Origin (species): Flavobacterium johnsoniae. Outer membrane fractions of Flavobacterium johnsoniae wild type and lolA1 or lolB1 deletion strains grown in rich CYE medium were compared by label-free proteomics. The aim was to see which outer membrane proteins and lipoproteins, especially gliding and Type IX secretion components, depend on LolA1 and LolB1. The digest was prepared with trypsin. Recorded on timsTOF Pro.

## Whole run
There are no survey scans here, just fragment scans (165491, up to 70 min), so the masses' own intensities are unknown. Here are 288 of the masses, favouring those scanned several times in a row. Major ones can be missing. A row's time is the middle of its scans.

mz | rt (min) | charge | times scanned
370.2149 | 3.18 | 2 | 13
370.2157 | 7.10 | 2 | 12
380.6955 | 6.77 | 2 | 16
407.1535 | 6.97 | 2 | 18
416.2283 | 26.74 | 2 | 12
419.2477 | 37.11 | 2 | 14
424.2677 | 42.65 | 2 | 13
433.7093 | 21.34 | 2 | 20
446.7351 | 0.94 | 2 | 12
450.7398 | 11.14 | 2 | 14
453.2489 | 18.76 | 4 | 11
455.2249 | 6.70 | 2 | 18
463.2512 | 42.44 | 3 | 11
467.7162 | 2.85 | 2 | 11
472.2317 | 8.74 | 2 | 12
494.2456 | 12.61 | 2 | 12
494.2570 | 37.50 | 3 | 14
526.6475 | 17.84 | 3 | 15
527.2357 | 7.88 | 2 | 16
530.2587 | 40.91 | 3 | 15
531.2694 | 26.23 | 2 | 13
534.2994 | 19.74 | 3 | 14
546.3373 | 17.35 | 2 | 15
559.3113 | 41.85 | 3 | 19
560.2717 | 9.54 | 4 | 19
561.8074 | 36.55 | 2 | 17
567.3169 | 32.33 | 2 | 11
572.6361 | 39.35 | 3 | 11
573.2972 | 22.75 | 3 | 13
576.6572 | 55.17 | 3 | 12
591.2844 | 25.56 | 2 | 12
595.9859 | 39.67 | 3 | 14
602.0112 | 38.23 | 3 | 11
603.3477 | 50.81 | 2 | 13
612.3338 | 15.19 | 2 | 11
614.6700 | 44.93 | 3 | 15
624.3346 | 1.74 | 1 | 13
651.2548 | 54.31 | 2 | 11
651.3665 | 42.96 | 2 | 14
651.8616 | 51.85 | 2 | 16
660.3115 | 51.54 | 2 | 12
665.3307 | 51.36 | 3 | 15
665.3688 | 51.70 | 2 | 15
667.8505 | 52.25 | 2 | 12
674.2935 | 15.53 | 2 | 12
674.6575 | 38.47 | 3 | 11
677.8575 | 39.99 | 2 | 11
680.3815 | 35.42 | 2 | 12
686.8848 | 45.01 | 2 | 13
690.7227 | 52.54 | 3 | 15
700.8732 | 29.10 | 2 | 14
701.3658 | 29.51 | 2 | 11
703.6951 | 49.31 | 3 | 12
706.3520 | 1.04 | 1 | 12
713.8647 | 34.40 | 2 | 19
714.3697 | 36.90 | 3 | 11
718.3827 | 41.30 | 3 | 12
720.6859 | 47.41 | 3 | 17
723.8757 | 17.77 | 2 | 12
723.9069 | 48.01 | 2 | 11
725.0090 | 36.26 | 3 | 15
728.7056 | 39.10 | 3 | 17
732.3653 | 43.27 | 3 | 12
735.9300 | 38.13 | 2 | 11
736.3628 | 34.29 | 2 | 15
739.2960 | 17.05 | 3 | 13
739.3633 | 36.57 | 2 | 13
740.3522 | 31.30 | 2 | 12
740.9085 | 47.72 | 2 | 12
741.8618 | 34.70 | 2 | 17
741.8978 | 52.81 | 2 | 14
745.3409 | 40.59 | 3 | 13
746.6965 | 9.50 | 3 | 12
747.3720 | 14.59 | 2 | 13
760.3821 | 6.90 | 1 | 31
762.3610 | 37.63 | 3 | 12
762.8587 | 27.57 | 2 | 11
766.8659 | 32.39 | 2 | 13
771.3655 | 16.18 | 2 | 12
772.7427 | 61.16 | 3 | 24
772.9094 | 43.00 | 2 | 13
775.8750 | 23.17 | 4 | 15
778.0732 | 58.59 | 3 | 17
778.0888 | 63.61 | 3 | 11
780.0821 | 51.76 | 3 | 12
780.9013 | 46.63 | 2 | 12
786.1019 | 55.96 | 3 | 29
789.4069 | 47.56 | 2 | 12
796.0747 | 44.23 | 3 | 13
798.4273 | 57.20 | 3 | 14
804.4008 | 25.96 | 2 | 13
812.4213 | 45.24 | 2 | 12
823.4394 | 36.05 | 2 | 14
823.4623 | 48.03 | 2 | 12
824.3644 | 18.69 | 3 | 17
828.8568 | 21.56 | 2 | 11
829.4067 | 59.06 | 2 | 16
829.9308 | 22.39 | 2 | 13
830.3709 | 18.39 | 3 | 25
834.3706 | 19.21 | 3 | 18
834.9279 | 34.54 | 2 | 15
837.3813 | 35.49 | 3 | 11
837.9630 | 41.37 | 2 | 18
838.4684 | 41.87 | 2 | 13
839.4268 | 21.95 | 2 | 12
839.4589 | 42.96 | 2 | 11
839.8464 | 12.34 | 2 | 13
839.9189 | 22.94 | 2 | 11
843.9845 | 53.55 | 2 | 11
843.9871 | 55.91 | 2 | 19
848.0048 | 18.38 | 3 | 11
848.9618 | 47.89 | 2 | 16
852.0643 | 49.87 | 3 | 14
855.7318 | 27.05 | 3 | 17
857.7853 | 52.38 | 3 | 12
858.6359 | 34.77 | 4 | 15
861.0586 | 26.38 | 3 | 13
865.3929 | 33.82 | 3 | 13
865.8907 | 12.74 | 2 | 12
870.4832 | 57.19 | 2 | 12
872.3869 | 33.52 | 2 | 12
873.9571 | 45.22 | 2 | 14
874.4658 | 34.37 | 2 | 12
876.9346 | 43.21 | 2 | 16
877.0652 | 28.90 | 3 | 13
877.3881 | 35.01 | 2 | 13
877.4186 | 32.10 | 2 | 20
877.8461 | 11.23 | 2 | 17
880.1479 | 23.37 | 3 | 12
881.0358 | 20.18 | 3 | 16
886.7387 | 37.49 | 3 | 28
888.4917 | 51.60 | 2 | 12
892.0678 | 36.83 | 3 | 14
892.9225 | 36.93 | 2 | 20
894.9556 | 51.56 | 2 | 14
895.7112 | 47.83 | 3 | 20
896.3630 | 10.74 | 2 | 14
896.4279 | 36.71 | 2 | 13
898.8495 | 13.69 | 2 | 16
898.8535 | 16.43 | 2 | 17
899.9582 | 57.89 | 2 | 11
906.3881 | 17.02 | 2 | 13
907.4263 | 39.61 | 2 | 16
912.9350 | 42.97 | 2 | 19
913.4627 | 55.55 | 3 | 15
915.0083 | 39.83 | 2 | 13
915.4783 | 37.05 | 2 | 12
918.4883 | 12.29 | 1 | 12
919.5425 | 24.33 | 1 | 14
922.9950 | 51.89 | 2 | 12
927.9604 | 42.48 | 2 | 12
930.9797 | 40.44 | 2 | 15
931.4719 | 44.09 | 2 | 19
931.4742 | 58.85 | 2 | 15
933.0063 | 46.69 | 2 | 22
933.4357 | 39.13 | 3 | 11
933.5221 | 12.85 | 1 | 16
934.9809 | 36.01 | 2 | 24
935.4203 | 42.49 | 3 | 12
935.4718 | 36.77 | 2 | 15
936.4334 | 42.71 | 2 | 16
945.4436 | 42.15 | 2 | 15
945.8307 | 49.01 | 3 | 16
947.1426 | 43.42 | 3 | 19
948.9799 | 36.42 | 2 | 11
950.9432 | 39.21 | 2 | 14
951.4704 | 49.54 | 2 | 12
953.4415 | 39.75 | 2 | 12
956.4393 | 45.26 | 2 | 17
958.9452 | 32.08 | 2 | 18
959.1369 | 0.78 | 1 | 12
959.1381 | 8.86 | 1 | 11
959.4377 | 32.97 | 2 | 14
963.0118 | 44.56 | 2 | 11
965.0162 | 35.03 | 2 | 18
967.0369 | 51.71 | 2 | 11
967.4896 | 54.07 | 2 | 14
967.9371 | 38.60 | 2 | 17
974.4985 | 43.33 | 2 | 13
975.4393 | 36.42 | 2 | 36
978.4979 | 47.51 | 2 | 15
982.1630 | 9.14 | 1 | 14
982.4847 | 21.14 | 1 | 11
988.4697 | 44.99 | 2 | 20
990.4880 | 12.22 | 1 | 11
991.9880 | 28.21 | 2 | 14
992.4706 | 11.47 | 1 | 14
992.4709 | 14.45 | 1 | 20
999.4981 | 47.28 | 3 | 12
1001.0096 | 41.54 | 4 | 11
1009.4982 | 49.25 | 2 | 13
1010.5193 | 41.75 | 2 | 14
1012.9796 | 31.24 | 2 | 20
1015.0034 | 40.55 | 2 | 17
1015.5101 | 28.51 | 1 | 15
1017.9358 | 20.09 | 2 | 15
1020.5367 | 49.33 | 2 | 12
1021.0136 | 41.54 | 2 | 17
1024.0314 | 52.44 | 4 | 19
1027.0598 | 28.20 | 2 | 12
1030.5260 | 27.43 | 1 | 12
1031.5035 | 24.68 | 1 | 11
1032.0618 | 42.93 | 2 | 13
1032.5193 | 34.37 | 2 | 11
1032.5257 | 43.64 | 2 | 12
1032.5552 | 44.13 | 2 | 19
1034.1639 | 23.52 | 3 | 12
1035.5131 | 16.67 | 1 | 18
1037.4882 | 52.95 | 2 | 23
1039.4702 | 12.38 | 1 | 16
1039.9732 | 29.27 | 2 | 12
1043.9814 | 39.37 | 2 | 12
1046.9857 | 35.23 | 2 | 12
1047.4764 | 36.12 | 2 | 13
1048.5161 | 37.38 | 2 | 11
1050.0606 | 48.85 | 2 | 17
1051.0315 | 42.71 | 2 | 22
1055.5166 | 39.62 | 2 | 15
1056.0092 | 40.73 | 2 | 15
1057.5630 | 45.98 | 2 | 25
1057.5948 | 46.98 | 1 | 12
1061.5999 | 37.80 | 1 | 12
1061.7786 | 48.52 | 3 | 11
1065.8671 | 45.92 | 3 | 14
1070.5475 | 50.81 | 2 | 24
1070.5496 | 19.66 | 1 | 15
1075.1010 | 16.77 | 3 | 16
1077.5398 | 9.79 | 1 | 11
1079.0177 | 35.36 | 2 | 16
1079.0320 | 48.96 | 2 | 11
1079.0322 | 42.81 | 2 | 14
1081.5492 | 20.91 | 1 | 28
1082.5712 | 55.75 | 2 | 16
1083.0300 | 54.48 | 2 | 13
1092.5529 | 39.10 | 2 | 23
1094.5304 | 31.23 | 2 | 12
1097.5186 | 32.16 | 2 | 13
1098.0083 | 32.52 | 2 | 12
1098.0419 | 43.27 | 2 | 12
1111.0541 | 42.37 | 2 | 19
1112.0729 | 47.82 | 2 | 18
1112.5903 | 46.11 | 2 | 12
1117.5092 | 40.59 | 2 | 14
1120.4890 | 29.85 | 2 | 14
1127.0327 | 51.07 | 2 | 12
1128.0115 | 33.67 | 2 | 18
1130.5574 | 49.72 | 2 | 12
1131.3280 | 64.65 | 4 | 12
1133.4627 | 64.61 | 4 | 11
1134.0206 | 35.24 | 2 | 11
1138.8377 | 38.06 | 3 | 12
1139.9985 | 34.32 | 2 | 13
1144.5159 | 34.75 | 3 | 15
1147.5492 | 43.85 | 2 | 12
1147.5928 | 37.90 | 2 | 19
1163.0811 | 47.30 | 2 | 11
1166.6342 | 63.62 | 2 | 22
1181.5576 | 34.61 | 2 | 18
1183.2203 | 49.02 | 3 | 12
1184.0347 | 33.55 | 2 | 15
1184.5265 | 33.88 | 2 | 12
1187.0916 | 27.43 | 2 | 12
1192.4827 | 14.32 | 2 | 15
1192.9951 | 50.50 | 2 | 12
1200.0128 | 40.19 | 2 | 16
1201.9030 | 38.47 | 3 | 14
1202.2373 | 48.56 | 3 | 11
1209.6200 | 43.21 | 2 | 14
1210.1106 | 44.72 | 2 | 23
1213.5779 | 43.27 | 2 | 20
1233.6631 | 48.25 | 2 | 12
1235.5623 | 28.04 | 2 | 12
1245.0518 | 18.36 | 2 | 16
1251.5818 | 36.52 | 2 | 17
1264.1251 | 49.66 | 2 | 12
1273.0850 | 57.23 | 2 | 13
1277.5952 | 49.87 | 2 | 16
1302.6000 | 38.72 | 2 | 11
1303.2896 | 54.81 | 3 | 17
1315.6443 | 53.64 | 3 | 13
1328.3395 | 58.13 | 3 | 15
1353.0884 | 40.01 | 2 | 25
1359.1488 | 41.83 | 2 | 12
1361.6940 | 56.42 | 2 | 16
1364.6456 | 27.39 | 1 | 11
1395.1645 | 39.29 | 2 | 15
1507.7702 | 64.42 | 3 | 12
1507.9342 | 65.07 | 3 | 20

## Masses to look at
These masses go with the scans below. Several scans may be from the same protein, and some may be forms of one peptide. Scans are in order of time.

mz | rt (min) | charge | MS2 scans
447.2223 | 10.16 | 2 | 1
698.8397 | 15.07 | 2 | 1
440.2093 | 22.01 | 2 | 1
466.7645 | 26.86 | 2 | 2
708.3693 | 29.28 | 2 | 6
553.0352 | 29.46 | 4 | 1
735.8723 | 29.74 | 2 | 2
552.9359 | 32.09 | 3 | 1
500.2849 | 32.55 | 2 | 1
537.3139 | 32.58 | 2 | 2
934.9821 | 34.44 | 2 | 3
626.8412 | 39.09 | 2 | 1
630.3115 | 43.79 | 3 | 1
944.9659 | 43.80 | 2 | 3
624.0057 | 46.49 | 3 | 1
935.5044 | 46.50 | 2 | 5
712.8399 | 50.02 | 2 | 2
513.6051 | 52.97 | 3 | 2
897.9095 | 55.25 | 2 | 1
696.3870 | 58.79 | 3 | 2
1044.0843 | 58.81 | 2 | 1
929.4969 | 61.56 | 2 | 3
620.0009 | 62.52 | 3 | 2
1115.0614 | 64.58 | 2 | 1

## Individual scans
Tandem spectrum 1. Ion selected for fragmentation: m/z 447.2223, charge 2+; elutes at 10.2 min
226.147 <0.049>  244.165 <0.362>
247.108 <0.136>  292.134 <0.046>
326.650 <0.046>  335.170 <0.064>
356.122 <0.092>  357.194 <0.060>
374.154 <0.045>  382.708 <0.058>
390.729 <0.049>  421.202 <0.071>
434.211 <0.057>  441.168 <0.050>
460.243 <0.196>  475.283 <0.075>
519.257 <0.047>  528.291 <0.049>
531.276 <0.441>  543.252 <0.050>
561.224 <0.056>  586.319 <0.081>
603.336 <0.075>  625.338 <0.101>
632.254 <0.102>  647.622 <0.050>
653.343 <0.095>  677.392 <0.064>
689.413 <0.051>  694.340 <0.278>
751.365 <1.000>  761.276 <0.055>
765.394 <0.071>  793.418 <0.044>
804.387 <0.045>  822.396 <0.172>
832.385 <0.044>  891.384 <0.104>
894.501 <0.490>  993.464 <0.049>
Identified fragments: [(244.165, "y2 +PK"), (460.243, "y4 +TD"), (531.276, "y5 +A"), (694.340, "y6 +Y"), (751.365, "y7 +G"), (822.396, "y8 +A"), (434.211, "b5"), (804.387, "y8-H2O")]
Potential peptides:
1) AAGYATDPK [high]

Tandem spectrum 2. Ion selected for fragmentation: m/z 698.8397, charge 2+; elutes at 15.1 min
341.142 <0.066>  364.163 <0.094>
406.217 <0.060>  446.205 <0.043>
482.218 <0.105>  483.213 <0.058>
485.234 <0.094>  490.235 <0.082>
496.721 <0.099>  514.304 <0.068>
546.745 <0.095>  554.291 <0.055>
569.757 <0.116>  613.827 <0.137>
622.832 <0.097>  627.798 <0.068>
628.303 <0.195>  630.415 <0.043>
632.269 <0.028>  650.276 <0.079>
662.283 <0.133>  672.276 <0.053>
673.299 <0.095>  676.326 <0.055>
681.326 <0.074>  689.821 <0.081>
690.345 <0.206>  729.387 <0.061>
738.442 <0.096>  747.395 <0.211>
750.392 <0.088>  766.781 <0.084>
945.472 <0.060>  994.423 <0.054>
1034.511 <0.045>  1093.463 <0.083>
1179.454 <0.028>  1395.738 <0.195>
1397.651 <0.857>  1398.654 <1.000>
Identified fragments: [(747.395, "y6"), (1034.511, "y9 +ATD"), (627.798, "y11^2 +GY"), (650.276, "b7"), (729.387, "y6-H2O"), (945.472, "y8-H2O"), (632.269, "b7-H2O")]
Potential peptides:
1) AAGYATDPKYPDK [medium]

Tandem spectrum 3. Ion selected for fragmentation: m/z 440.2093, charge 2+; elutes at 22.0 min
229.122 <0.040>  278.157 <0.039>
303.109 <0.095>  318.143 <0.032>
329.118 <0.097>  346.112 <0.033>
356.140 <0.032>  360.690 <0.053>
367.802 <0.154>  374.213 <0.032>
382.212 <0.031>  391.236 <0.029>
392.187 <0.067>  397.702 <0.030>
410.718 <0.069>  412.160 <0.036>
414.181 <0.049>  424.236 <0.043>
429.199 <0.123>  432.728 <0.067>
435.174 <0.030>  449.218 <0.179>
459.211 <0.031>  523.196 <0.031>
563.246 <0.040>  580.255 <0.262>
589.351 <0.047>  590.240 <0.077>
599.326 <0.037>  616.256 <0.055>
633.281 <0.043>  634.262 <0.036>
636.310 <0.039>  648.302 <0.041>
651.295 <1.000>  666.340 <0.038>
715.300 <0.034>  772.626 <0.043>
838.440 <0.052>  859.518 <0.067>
Identified fragments: [(278.157, "y2 +MK"), (449.218, "y4 +GN"), (580.255, "y5 +M"), (651.295, "y6 +A"), (229.122, "b2 +DI"), (634.262, "y6-NH3"), (715.300, "b7-H2O")]
Potential peptides:
1) DIAMGNMK [high]

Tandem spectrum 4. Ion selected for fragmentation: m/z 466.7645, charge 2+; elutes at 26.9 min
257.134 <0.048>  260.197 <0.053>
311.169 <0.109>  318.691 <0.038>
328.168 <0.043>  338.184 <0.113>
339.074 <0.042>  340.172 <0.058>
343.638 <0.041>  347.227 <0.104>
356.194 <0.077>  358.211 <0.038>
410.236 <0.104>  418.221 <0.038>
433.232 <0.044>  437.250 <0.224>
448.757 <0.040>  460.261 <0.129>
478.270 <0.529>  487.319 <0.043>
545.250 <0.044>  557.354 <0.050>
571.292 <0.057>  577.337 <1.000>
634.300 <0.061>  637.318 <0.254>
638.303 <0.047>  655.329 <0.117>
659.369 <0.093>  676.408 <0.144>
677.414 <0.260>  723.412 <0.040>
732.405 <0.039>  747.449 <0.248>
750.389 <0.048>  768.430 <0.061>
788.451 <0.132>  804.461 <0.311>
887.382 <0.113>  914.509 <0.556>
Identified fragments: [(260.197, "y2 +LK"), (347.227, "y3 +S"), (478.270, "y4 +M"), (577.337, "y5 +V"), (676.408, "y6 +V"), (747.449, "y7 +A"), (804.461, "y8 +G"), (356.194, "b4"), (460.261, "y4-H2O"), (338.184, "b4-H2O"), (437.250, "b5-H2O"), (655.329, "b7-H2O")]
Potential peptides:
1) QGAVVMSLK [high]

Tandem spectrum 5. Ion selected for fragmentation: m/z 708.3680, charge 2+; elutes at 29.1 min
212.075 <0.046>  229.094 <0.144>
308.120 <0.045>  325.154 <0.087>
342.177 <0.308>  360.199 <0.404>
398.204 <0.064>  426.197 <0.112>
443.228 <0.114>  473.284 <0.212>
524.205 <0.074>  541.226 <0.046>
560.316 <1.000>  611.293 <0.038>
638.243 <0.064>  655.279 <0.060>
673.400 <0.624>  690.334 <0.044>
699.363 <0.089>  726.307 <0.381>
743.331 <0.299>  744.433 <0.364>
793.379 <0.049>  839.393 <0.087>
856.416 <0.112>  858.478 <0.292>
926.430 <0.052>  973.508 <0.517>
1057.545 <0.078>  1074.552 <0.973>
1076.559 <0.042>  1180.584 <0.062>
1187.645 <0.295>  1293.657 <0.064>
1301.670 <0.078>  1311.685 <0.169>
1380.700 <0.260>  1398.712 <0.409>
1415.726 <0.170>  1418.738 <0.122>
Identified fragments: [(360.199, "y3 +GQR"), (473.284, "y4 +I"), (560.316, "y5 +S"), (673.400, "y6 +I"), (744.433, "y7 +A"), (858.478, "y8 +N"), (973.508, "y9 +D"), (1074.552, "y10 +T"), (1187.645, "y11 +L"), (1301.670, "y12 +N"), (229.094, "b2 +NN"), (342.177, "b3 +L"), (443.228, "b4 +T"), (743.331, "b7 +DNA"), (856.416, "b8 +I"), (325.154, "b3-NH3"), (426.197, "b4-NH3"), (541.226, "b5-NH3"), (726.307, "b7-NH3"), (839.393, "b8-NH3"), (926.430, "b9-NH3"), (699.363, "parent-H2O^2"), (1415.726, "parent")]
Potential peptides:
1) NNLTDNAISIGQR [high]

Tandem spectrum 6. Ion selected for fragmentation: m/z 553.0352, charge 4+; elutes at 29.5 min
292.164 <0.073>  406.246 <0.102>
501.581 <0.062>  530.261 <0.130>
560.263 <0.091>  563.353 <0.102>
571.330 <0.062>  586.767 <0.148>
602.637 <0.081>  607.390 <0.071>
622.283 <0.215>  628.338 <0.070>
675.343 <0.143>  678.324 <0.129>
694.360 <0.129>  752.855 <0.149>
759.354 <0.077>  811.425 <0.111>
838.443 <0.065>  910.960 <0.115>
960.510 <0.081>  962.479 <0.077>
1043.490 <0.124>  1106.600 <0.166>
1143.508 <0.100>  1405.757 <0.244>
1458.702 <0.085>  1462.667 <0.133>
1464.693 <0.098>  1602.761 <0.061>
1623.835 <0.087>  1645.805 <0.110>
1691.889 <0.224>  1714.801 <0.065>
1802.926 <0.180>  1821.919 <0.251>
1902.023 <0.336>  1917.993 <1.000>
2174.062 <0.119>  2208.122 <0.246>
Identified fragments: [(563.353, "y5"), (1405.757, "y12"), (811.425, "y14^2 +SE"), (910.960, "y16^2 +QA"), (1917.993, "y17 +P"), (694.360, "y18^3 +Y"), (292.164, "b2 +KY"), (675.343, "b6"), (1462.667, "b12"), (1802.926, "y16-H2O")]
Potential peptides:
1) KYPQASESYRDHALFLVGK [fairly high]

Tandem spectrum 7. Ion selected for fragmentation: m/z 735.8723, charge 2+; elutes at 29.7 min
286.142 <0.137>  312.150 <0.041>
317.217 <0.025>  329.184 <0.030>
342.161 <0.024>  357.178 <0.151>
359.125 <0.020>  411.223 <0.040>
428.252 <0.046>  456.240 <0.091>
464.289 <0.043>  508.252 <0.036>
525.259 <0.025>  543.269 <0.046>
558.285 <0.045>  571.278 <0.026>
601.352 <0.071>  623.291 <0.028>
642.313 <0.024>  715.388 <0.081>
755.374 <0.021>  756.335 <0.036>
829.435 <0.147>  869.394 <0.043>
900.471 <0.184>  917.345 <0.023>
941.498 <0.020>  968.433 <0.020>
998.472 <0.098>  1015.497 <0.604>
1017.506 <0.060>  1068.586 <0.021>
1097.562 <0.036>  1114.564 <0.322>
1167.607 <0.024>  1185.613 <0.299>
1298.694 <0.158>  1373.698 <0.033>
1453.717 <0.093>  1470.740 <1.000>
Identified fragments: [(317.217, "y3 +GIK"), (464.289, "y4 +F"), (601.352, "y5 +H"), (715.388, "y6 +N"), (829.435, "y7 +N"), (900.471, "y8 +A"), (1015.497, "y9 +D"), (508.252, "y9^2"), (1114.564, "y10 +V"), (1185.613, "y11 +A"), (1298.694, "y12 +L"), (286.142, "b3 +GDL"), (357.178, "b4 +A"), (456.240, "b5 +V"), (571.278, "b6 +D"), (642.313, "b7 +A"), (998.472, "y9-NH3"), (1167.607, "y11-H2O"), (329.184, "a4"), (428.252, "a5"), (1470.740, "parent")]
Potential peptides:
1) GDLAVDANNHFGIK [high]

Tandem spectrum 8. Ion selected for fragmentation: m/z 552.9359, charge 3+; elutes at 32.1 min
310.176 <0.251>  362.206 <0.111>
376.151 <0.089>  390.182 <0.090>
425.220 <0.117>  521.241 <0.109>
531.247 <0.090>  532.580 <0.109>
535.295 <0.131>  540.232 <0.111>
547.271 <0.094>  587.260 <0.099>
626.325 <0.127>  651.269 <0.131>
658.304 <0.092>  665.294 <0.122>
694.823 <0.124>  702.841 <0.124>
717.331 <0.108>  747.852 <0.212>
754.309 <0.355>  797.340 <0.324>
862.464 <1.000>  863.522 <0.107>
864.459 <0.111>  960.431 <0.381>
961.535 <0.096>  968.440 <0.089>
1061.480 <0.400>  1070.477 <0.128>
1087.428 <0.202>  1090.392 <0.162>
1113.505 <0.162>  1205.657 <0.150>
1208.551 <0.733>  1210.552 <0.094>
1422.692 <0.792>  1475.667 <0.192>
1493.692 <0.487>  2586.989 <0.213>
Identified fragments: [(310.176, "y2 +YK"), (540.232, "y4 +DD"), (960.431, "y7 +YEK"), (1061.480, "y8 +T"), (531.247, "y8^2"), (1208.551, "y9 +F"), (1422.692, "y11 +TL"), (390.182, "y6-H2O^2"), (702.841, "y11-H2O^2"), (665.294, "b11-H2O^2"), (362.206, "internal-TLF")]
Potential peptides:
1) YATLFTYEKDDYK [high]
Probably co-isolated: THENSANYSPFVPVDEKFK (4+, m/z 553.02): b7 754.309, y7 862.464, y8 961.535, y10 1205.657

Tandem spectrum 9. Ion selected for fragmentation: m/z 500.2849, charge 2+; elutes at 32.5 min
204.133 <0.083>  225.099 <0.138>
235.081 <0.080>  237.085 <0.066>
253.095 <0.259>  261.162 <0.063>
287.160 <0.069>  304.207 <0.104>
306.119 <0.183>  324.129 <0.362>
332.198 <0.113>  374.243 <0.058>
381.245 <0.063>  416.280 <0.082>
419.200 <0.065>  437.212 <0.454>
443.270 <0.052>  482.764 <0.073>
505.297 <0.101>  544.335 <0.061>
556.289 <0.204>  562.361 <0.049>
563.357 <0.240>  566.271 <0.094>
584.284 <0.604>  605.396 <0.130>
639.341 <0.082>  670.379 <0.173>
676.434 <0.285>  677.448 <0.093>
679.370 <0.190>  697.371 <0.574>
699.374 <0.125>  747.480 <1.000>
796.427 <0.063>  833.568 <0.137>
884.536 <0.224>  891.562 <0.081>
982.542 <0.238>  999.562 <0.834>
Identified fragments: [(204.133, "y2 +GK"), (416.280, "y4 +LV"), (563.357, "y5 +F"), (676.434, "y6 +L"), (747.480, "y7 +A"), (374.243, "y7^2"), (884.536, "y8 +H"), (253.095, "b2 +DH"), (324.129, "b3 +A"), (437.212, "b4 +L"), (584.284, "b5 +F"), (697.371, "b6 +L"), (796.427, "b7 +V"), (235.081, "b2-H2O"), (306.119, "b3-H2O"), (419.200, "b4-H2O"), (566.271, "b5-H2O"), (225.099, "a2"), (556.289, "a5"), (999.562, "parent"), (261.162, "internal-LF"), (332.198, "internal-ALF")]
Potential peptides:
1) DHALFLVGK [high]

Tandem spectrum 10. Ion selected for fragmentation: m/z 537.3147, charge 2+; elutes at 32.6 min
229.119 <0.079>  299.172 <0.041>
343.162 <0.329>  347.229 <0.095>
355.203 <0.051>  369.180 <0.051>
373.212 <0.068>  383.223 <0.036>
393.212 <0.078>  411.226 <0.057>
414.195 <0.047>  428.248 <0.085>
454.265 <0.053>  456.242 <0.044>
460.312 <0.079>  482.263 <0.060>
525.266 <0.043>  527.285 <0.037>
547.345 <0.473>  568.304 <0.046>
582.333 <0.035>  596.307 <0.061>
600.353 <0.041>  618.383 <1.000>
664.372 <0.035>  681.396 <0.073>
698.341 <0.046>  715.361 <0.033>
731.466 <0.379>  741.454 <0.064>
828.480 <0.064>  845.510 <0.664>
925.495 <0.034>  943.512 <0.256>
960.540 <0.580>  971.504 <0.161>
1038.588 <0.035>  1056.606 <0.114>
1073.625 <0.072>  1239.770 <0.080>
Identified fragments: [(347.229, "y3 +TVK"), (460.312, "y4 +I"), (547.345, "y5 +S"), (618.383, "y6 +A"), (731.466, "y7 +L"), (845.510, "y8 +N"), (960.540, "y9 +D"), (229.119, "b2 +LD"), (343.162, "b3 +N"), (456.242, "b4 +L"), (527.285, "b5 +A"), (828.480, "y8-NH3"), (943.512, "y9-NH3"), (596.307, "b6-H2O"), (428.248, "a4"), (1073.625, "parent"), (299.172, "internal-NLA")]
Potential peptides:
1) LDNLASITVK [high]

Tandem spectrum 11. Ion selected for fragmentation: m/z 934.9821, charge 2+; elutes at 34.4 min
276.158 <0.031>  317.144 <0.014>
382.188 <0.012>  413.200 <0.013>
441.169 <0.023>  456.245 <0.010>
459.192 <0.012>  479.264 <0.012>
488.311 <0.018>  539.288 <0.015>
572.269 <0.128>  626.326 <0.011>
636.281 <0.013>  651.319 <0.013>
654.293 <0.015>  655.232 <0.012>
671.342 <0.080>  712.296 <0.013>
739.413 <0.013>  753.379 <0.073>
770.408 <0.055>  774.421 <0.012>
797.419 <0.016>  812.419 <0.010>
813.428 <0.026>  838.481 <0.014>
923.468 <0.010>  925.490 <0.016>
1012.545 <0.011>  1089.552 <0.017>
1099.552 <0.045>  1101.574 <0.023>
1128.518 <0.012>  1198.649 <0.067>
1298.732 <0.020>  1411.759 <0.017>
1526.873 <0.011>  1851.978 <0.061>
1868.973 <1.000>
Identified fragments: [(276.158, "y2 +EK"), (488.311, "y4 +LV"), (739.413, "y6 +NH"), (838.481, "y7 +V"), (1012.545, "y9 +SS"), (1198.649, "y11 +VS"), (572.269, "b5"), (671.342, "b6 +V"), (770.408, "b7 +V"), (797.419, "b15^2"), (753.379, "b7-NH3"), (317.144, "a3"), (1868.973, "parent"), (479.264, "internal-HLVE")]
Potential peptides:
1) NETNIVVSSSVNHLVEK [high]

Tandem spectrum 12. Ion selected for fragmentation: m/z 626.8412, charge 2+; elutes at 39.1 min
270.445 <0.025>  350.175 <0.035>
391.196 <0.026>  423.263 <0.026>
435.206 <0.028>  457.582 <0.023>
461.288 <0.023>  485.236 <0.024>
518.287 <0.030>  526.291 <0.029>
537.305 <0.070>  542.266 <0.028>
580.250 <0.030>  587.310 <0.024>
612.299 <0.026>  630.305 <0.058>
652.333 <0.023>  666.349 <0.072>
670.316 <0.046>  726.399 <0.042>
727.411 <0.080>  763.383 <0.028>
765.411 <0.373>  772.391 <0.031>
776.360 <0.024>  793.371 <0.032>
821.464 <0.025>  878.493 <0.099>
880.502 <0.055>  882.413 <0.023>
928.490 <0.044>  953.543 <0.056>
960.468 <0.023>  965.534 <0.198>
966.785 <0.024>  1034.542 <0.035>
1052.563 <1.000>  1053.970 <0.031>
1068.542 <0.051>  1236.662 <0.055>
Identified fragments: [(423.263, "y3 +YIK"), (537.305, "y4 +N"), (666.349, "y5 +E"), (765.411, "y6 +V"), (878.493, "y7 +I"), (965.534, "y8 +S"), (1052.563, "y9 +S"), (1034.542, "y9-H2O"), (391.196, "internal-NYI")]
Potential peptides:
1) TVSSIVENYIK [high]

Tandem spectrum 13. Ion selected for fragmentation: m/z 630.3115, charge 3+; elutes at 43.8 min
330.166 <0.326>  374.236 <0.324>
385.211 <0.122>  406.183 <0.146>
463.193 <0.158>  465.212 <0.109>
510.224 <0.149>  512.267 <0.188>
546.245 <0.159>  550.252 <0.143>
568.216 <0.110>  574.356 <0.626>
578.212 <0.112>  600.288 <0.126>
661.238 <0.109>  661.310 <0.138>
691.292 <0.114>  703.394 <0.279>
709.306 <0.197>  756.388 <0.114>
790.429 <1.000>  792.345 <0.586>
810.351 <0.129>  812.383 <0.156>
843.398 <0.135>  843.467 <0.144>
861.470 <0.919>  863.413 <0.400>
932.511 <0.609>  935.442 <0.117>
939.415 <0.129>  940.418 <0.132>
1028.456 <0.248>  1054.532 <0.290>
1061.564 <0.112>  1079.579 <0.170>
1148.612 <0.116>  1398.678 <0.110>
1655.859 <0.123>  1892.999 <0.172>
Identified fragments: [(374.236, "y3 +LNK"), (574.356, "y5 +TV"), (703.394, "y6 +E"), (790.429, "y7 +S"), (861.470, "y8 +A"), (932.511, "y9 +A"), (1079.579, "y10 +F"), (330.166, "b3 +SEL"), (546.245, "b5 +TD"), (709.306, "b6 +Y"), (810.351, "b7 +T"), (1028.456, "b9 +FA"), (843.467, "y8-H2O"), (1061.564, "y10-H2O"), (691.292, "b6-H2O"), (792.345, "b7-H2O"), (939.415, "b8-H2O"), (940.418, "b8-H2O isotope")]
Potential peptides:
1) SELTDYTFAASETVLNK [high]

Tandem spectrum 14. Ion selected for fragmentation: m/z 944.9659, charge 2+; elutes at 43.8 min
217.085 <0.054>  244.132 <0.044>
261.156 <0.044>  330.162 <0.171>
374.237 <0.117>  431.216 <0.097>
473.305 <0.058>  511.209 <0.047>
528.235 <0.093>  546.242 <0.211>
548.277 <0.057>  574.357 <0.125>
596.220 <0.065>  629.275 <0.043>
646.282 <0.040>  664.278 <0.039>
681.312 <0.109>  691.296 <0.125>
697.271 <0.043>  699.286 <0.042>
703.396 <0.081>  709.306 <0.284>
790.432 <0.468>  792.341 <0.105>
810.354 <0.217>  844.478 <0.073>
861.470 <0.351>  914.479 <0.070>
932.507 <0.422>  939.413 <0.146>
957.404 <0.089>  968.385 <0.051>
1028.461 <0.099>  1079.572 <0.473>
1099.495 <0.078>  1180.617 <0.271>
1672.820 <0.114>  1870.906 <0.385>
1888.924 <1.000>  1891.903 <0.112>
Same neutral mass as scan 13, in a different charge state and at about the same time. Recurring here: that scan's b9, y3, y5, y6, y7, y8, y9 and y10.
Identified fragments: [(261.156, "y2 +NK"), (374.237, "y3 +L"), (473.305, "y4 +V"), (574.357, "y5 +T"), (703.396, "y6 +E"), (790.432, "y7 +S"), (861.470, "y8 +A"), (932.507, "y9 +A"), (1079.572, "y10 +F"), (1180.617, "y11 +T"), (1672.820, "y15"), (217.085, "b2 +SE"), (330.162, "b3 +L"), (431.216, "b4 +T"), (546.242, "b5 +D"), (709.306, "b6 +Y"), (810.354, "b7 +T"), (1028.461, "b9 +FA"), (1099.495, "b10 +A"), (244.132, "y2-NH3"), (528.235, "b5-H2O"), (691.296, "b6-H2O"), (792.341, "b7-H2O"), (939.413, "b8-H2O"), (681.312, "a6"), (1888.924, "parent")]
Potential peptides:
1) SELTDYTFAASETVLNK [high]

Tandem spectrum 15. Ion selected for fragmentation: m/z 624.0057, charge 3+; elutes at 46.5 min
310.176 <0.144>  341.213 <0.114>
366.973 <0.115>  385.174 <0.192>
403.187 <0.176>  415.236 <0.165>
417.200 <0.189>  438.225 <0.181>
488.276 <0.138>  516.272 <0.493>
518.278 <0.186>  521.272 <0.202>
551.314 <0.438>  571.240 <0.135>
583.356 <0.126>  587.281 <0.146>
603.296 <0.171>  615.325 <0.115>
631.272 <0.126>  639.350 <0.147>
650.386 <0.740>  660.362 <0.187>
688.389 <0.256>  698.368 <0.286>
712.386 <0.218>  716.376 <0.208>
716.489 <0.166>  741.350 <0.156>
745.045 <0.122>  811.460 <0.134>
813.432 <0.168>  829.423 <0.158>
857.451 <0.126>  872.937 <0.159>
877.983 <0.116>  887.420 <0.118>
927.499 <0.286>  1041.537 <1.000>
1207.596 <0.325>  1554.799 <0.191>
Identified fragments: [(310.176, "y2 +YK"), (551.314, "y4 +LQ"), (650.386, "y5 +V"), (927.499, "y7 +NY"), (1041.537, "y8 +N"), (521.272, "y8^2"), (488.276, "b5"), (603.296, "b6 +D"), (716.376, "b7 +L"), (698.368, "b7-H2O"), (811.460, "b8-H2O"), (688.389, "a7"), (417.200, "internal-TSDL")]
Potential peptides:
1) TVVTSDLINNYVLQYK [high]

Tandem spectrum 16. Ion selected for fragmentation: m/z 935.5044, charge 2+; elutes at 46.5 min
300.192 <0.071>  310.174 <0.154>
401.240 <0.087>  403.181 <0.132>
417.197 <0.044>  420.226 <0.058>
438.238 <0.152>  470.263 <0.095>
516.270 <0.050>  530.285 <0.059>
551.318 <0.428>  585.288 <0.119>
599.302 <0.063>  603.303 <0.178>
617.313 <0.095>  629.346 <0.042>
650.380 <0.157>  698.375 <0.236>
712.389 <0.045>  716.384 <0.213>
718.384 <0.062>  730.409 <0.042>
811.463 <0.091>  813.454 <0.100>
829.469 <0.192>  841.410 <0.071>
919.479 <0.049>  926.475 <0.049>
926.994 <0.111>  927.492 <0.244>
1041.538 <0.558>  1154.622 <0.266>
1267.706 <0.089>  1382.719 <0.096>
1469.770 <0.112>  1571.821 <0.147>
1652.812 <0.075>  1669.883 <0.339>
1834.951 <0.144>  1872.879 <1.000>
Same neutral mass as scan 15, in a different charge state and at about the same time. The peaks in common include scan 15's b6, b7, y2, y4, y5, y7 and y8.
Identified fragments: [(310.174, "y2 +YK"), (438.238, "y3 +Q"), (551.318, "y4 +L"), (650.380, "y5 +V"), (813.454, "y6 +Y"), (927.492, "y7 +N"), (1041.538, "y8 +N"), (1154.622, "y9 +I"), (1267.706, "y10 +L"), (1382.719, "y11 +D"), (1469.770, "y12 +S"), (1669.883, "y14 +VT"), (300.192, "b3 +TVV"), (401.240, "b4 +T"), (603.303, "b6 +SD"), (716.384, "b7 +L"), (829.469, "b8 +I"), (420.226, "y3-H2O"), (470.263, "b5-H2O"), (585.288, "b6-H2O"), (698.375, "b7-H2O"), (811.463, "b8-H2O"), (926.475, "b9-NH3"), (926.994, "parent-NH3^2"), (403.181, "internal-VTSD"), (417.197, "internal-TSDL")]
Potential peptides:
1) TVVTSDLINNYVLQYK [high]

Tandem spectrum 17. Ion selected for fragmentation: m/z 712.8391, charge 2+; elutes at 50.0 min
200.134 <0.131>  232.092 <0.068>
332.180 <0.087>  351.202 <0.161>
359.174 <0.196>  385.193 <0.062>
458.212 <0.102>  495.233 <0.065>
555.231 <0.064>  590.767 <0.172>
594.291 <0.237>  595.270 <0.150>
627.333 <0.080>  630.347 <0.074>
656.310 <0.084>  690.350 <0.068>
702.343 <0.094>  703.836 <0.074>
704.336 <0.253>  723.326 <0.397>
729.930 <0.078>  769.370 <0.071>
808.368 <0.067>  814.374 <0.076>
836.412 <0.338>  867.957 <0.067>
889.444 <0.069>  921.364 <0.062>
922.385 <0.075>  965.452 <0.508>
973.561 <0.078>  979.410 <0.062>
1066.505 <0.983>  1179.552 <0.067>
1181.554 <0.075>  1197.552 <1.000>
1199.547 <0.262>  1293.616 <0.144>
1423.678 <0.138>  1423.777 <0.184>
Identified fragments: [(351.202, "y3 +FGK"), (594.291, "y5 +NE"), (723.326, "y6 +E"), (836.412, "y7 +L"), (965.452, "y8 +E"), (1066.505, "y9 +T"), (1197.552, "y10 +M"), (359.174, "b3 +NIM"), (702.343, "b6 +TEL"), (1179.552, "y10-H2O"), (590.767, "y10-NH3^2"), (1293.616, "y11-NH3"), (814.374, "b7-NH3"), (703.836, "parent-H2O^2"), (704.336, "parent-NH3^2")]
Potential peptides:
1) NIMTELENEFGK [high]

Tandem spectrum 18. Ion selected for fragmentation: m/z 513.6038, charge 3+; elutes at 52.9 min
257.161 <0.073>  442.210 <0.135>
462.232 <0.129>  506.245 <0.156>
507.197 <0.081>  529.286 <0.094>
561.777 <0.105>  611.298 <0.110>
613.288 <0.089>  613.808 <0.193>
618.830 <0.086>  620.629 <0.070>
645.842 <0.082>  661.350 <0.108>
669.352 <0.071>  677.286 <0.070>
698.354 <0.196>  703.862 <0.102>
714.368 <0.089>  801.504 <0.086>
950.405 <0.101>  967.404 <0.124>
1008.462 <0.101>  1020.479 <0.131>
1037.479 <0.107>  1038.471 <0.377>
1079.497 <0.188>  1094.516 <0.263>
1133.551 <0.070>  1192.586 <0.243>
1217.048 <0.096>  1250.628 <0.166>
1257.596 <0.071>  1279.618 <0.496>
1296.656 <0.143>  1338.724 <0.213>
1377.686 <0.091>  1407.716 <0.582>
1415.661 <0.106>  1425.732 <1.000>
Identified fragments: -
Potential peptides: unknown

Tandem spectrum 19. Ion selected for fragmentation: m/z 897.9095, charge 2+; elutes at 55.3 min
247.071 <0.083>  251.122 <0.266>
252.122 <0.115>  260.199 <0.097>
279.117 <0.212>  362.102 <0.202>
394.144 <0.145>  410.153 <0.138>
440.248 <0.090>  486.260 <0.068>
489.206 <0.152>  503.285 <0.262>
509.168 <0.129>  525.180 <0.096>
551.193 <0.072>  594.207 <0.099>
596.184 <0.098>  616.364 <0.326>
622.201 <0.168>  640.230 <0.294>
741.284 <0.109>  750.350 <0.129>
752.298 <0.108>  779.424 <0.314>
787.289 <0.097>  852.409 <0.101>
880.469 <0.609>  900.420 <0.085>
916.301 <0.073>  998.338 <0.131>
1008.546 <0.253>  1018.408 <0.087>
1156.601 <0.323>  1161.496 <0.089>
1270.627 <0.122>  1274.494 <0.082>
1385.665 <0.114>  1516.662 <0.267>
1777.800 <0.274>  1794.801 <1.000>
Identified fragments: [(503.285, "y4"), (779.424, "y6 +LY"), (489.206, "b4"), (486.260, "y4-NH3"), (787.289, "b7-H2O")]
Potential peptides:
1) INM(+15.99)NSNDPNLYEVQK [low]

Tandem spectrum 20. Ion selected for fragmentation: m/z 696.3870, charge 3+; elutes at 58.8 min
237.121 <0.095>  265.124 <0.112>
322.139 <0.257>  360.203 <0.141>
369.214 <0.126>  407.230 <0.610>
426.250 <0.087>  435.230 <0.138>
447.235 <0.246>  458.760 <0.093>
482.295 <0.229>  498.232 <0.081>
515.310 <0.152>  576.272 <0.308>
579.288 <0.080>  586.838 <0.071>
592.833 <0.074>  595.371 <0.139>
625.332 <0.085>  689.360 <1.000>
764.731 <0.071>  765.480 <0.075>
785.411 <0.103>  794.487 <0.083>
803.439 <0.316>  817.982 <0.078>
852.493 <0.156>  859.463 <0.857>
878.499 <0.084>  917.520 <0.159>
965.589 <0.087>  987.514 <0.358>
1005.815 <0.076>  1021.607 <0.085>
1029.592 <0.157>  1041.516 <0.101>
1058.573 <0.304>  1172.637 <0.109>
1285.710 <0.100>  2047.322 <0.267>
Identified fragments: [(360.203, "y4"), (447.235, "y5 +S"), (576.272, "y6 +E"), (689.360, "y7 +L"), (859.463, "y9 +GI"), (987.514, "y10 +Q"), (1058.573, "y11 +A"), (322.139, "b3 +TYG"), (435.230, "b4 +I"), (803.439, "b8"), (1029.592, "b10 +IL"), (1285.710, "b13 +AQG"), (1041.516, "y11-NH3"), (785.411, "b8-H2O"), (237.121, "a2"), (407.230, "a4"), (369.214, "internal-IPAS"), (482.295, "internal-PASII")]
Potential peptides:
1) TYGIPASIILAQGILESGAGR [high]

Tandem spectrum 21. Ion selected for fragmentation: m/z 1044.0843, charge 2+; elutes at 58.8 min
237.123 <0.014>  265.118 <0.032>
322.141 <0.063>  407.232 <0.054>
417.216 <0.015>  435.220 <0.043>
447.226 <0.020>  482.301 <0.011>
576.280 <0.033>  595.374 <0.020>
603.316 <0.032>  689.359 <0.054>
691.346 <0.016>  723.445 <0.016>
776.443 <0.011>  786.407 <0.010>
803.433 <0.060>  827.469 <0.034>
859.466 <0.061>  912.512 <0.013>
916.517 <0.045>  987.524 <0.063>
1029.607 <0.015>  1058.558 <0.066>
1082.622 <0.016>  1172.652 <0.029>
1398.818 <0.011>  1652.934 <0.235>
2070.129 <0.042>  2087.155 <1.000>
The same neutral mass as scan 20, in a different charge state and at about the same time. Recurring here: that scan's b8, b10, y5, y6, y7, y9, y10 and y11.
Identified fragments: [(447.226, "y5"), (576.280, "y6 +E"), (689.359, "y7 +L"), (859.466, "y9 +GI"), (987.524, "y10 +Q"), (1058.558, "y11 +A"), (1652.934, "y17"), (265.118, "b2 +TY"), (322.141, "b3 +G"), (435.220, "b4 +I"), (603.316, "b6 +PA"), (803.433, "b8 +SI"), (916.517, "b9 +I"), (1029.607, "b10 +L"), (1398.818, "b14"), (417.216, "b4-H2O"), (1082.622, "b11-H2O"), (237.123, "a2"), (407.232, "a4"), (2087.155, "parent"), (482.301, "internal-PASII")]
Potential peptides:
1) TYGIPASIILAQGILESGAGR [high]

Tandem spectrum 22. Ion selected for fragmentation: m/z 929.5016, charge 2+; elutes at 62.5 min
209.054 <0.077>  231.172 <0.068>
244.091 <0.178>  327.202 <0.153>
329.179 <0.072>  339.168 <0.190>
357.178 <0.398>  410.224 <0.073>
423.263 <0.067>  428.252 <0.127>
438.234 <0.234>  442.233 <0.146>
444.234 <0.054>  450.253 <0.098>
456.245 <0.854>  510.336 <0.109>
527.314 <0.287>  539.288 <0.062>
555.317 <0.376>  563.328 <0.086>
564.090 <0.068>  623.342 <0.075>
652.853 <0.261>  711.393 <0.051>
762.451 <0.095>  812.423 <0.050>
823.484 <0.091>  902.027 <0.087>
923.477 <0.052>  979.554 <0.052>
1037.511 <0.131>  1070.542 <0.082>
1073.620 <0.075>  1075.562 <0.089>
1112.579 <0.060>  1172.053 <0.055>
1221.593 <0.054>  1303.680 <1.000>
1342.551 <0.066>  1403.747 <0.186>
Identified fragments: [(450.253, "y3 +FQR"), (563.328, "y4 +I"), (1303.680, "y10"), (244.091, "b2 +EN"), (357.178, "b3 +I"), (456.245, "b4 +V"), (555.317, "b5 +V"), (339.168, "b3-H2O"), (438.234, "b4-H2O"), (329.179, "a3"), (428.252, "a4"), (327.202, "internal-NIV")]
Potential peptides:
1) ENIVVPGIYYFIFQR [fairly high]

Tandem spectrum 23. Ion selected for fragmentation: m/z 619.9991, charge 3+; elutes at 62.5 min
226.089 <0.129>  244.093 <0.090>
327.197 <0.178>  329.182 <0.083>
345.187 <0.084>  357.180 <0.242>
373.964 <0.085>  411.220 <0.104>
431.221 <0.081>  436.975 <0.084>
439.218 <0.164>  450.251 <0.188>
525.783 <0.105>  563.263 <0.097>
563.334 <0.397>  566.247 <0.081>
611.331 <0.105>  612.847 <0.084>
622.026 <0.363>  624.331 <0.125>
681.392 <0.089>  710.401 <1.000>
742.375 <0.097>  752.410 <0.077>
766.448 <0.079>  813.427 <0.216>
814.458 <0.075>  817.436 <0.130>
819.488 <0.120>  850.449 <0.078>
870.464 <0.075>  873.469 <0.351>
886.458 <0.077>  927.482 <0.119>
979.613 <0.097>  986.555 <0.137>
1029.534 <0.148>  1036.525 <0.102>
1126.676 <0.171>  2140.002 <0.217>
The same neutral mass as scan 22, at another charge and at about the same time. Recurring here: that scan's b2, b3, y3 and y4.
Identified fragments: [(450.251, "y3 +FQR"), (563.334, "y4 +I"), (710.401, "y5 +F"), (873.469, "y6 +Y"), (1036.525, "y7 +Y"), (244.093, "b2 +EN"), (357.180, "b3 +I"), (439.218, "b4-NH3"), (329.182, "a3")]
Potential peptides:
1) ENIVVPGIYYFIFQR [high]

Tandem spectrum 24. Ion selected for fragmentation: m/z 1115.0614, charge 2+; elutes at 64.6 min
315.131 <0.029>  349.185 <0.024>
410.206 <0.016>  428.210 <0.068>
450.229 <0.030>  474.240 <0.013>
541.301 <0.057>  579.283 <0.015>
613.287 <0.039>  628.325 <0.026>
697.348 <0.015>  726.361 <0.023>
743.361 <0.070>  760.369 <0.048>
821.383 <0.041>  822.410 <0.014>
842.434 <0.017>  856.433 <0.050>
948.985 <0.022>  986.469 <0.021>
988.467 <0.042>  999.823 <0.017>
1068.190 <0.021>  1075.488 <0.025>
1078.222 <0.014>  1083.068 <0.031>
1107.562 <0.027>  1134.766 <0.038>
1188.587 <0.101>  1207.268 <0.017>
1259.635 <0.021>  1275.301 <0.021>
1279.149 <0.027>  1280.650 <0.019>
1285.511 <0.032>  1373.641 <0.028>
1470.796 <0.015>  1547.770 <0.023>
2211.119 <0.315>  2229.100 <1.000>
Identified fragments: [(349.185, "y3 +SSR"), (450.229, "y4 +T"), (613.287, "y5 +Y"), (760.369, "y6 +F"), (988.467, "y8 +DI"), (1075.488, "y9 +S"), (1188.587, "y10 +L"), (1259.635, "y11 +A"), (315.131, "b3 +QAD"), (428.210, "b4 +L"), (541.301, "b5 +I"), (628.325, "b6 +S"), (743.361, "b7 +D"), (856.433, "b8 +I"), (948.985, "y17-H2O^2"), (410.206, "b4-H2O"), (2229.100, "parent")]
Potential peptides:
1) QADLISDINALSDIFYTSSR [high]

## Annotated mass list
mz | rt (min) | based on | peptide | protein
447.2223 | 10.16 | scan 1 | AAGYATDPK | Peptidoglycan hydrolase (A5FIM2)
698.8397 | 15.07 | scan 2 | AAGYATDPKYPDK (uncertain) | Peptidoglycan hydrolase (A5FIM2), if the peptide is right
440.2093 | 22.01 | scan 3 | DIAMGNMK | Peptidoglycan hydrolase (A5FIM2)
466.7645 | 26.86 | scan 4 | QGAVVMSLK | Aspartate kinase (A0A1M5H7T5)
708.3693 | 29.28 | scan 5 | NNLTDNAISIGQR | Peptidoglycan hydrolase (A5FIM2)
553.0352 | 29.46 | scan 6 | KYPQASESYRDHALFLVGK | Peptidoglycan hydrolase (A5FIM2)
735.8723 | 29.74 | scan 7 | GDLAVDANNHFGIK | Peptidoglycan hydrolase (A5FIM2)
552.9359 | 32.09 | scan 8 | YATLFTYEKDDYK | Peptidoglycan hydrolase (A5FIM2)
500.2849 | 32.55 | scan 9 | DHALFLVGK | Peptidoglycan hydrolase (A5FIM2)
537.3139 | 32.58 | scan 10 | LDNLASITVK | Aspartate kinase (A0A1M5H7T5)
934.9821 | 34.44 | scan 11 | NETNIVVSSSVNHLVEK | Aspartate kinase (A0A1M5H7T5)
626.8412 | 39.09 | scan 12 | TVSSIVENYIK | Aspartate kinase (A0A1M5H7T5)
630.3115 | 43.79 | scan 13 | SELTDYTFAASETVLNK | Aspartate kinase (A0A1M5H7T5)
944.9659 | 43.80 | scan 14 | SELTDYTFAASETVLNK | Aspartate kinase (A0A1M5H7T5)
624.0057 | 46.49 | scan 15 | TVVTSDLINNYVLQYK | Peptidoglycan hydrolase (A5FIM2)
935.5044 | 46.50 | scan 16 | TVVTSDLINNYVLQYK | Peptidoglycan hydrolase (A5FIM2)
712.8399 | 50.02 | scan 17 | NIMTELENEFGK | Aspartate kinase (A0A1M5H7T5)
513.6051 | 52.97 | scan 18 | unlabelled | -
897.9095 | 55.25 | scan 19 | INM(+15.99)NSNDPNLYEVQK (uncertain) | Peptidoglycan hydrolase (A5FIM2), if the peptide is right
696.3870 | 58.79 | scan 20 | TYGIPASIILAQGILESGAGR | Peptidoglycan hydrolase (A5FIM2)
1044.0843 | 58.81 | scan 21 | TYGIPASIILAQGILESGAGR | Peptidoglycan hydrolase (A5FIM2)
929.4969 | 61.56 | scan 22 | ENIVVPGIYYFIFQR | Aspartate kinase (A0A1M5H7T5)
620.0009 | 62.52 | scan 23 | ENIVVPGIYYFIFQR | Aspartate kinase (A0A1M5H7T5)
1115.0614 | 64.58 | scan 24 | QADLISDINALSDIFYTSSR | Aspartate kinase (A0A1M5H7T5)

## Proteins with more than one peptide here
- Scans 1, 3, 5, 6, 7, 8, 9, 15, 16, 20 and 21: 9 peptides of Peptidoglycan hydrolase (Fjoh_1913, A5FIM2). These scans cover residues 68-126, 149-167, 170-182, 190-198 and 282-294 of its 298 residues. Scans 2 and 19 may belong here too.
- Scans 4, 10, 11, 12, 13, 14, 17, 22, 23 and 24: 8 peptides of Aspartate kinase (SAMN05444388_101735, A0A1M5H7T5). These scans cover residues 3-13, 35-46, 50-58, 86-122, 125-141, 152-161 and 165-179 of its 218 residues.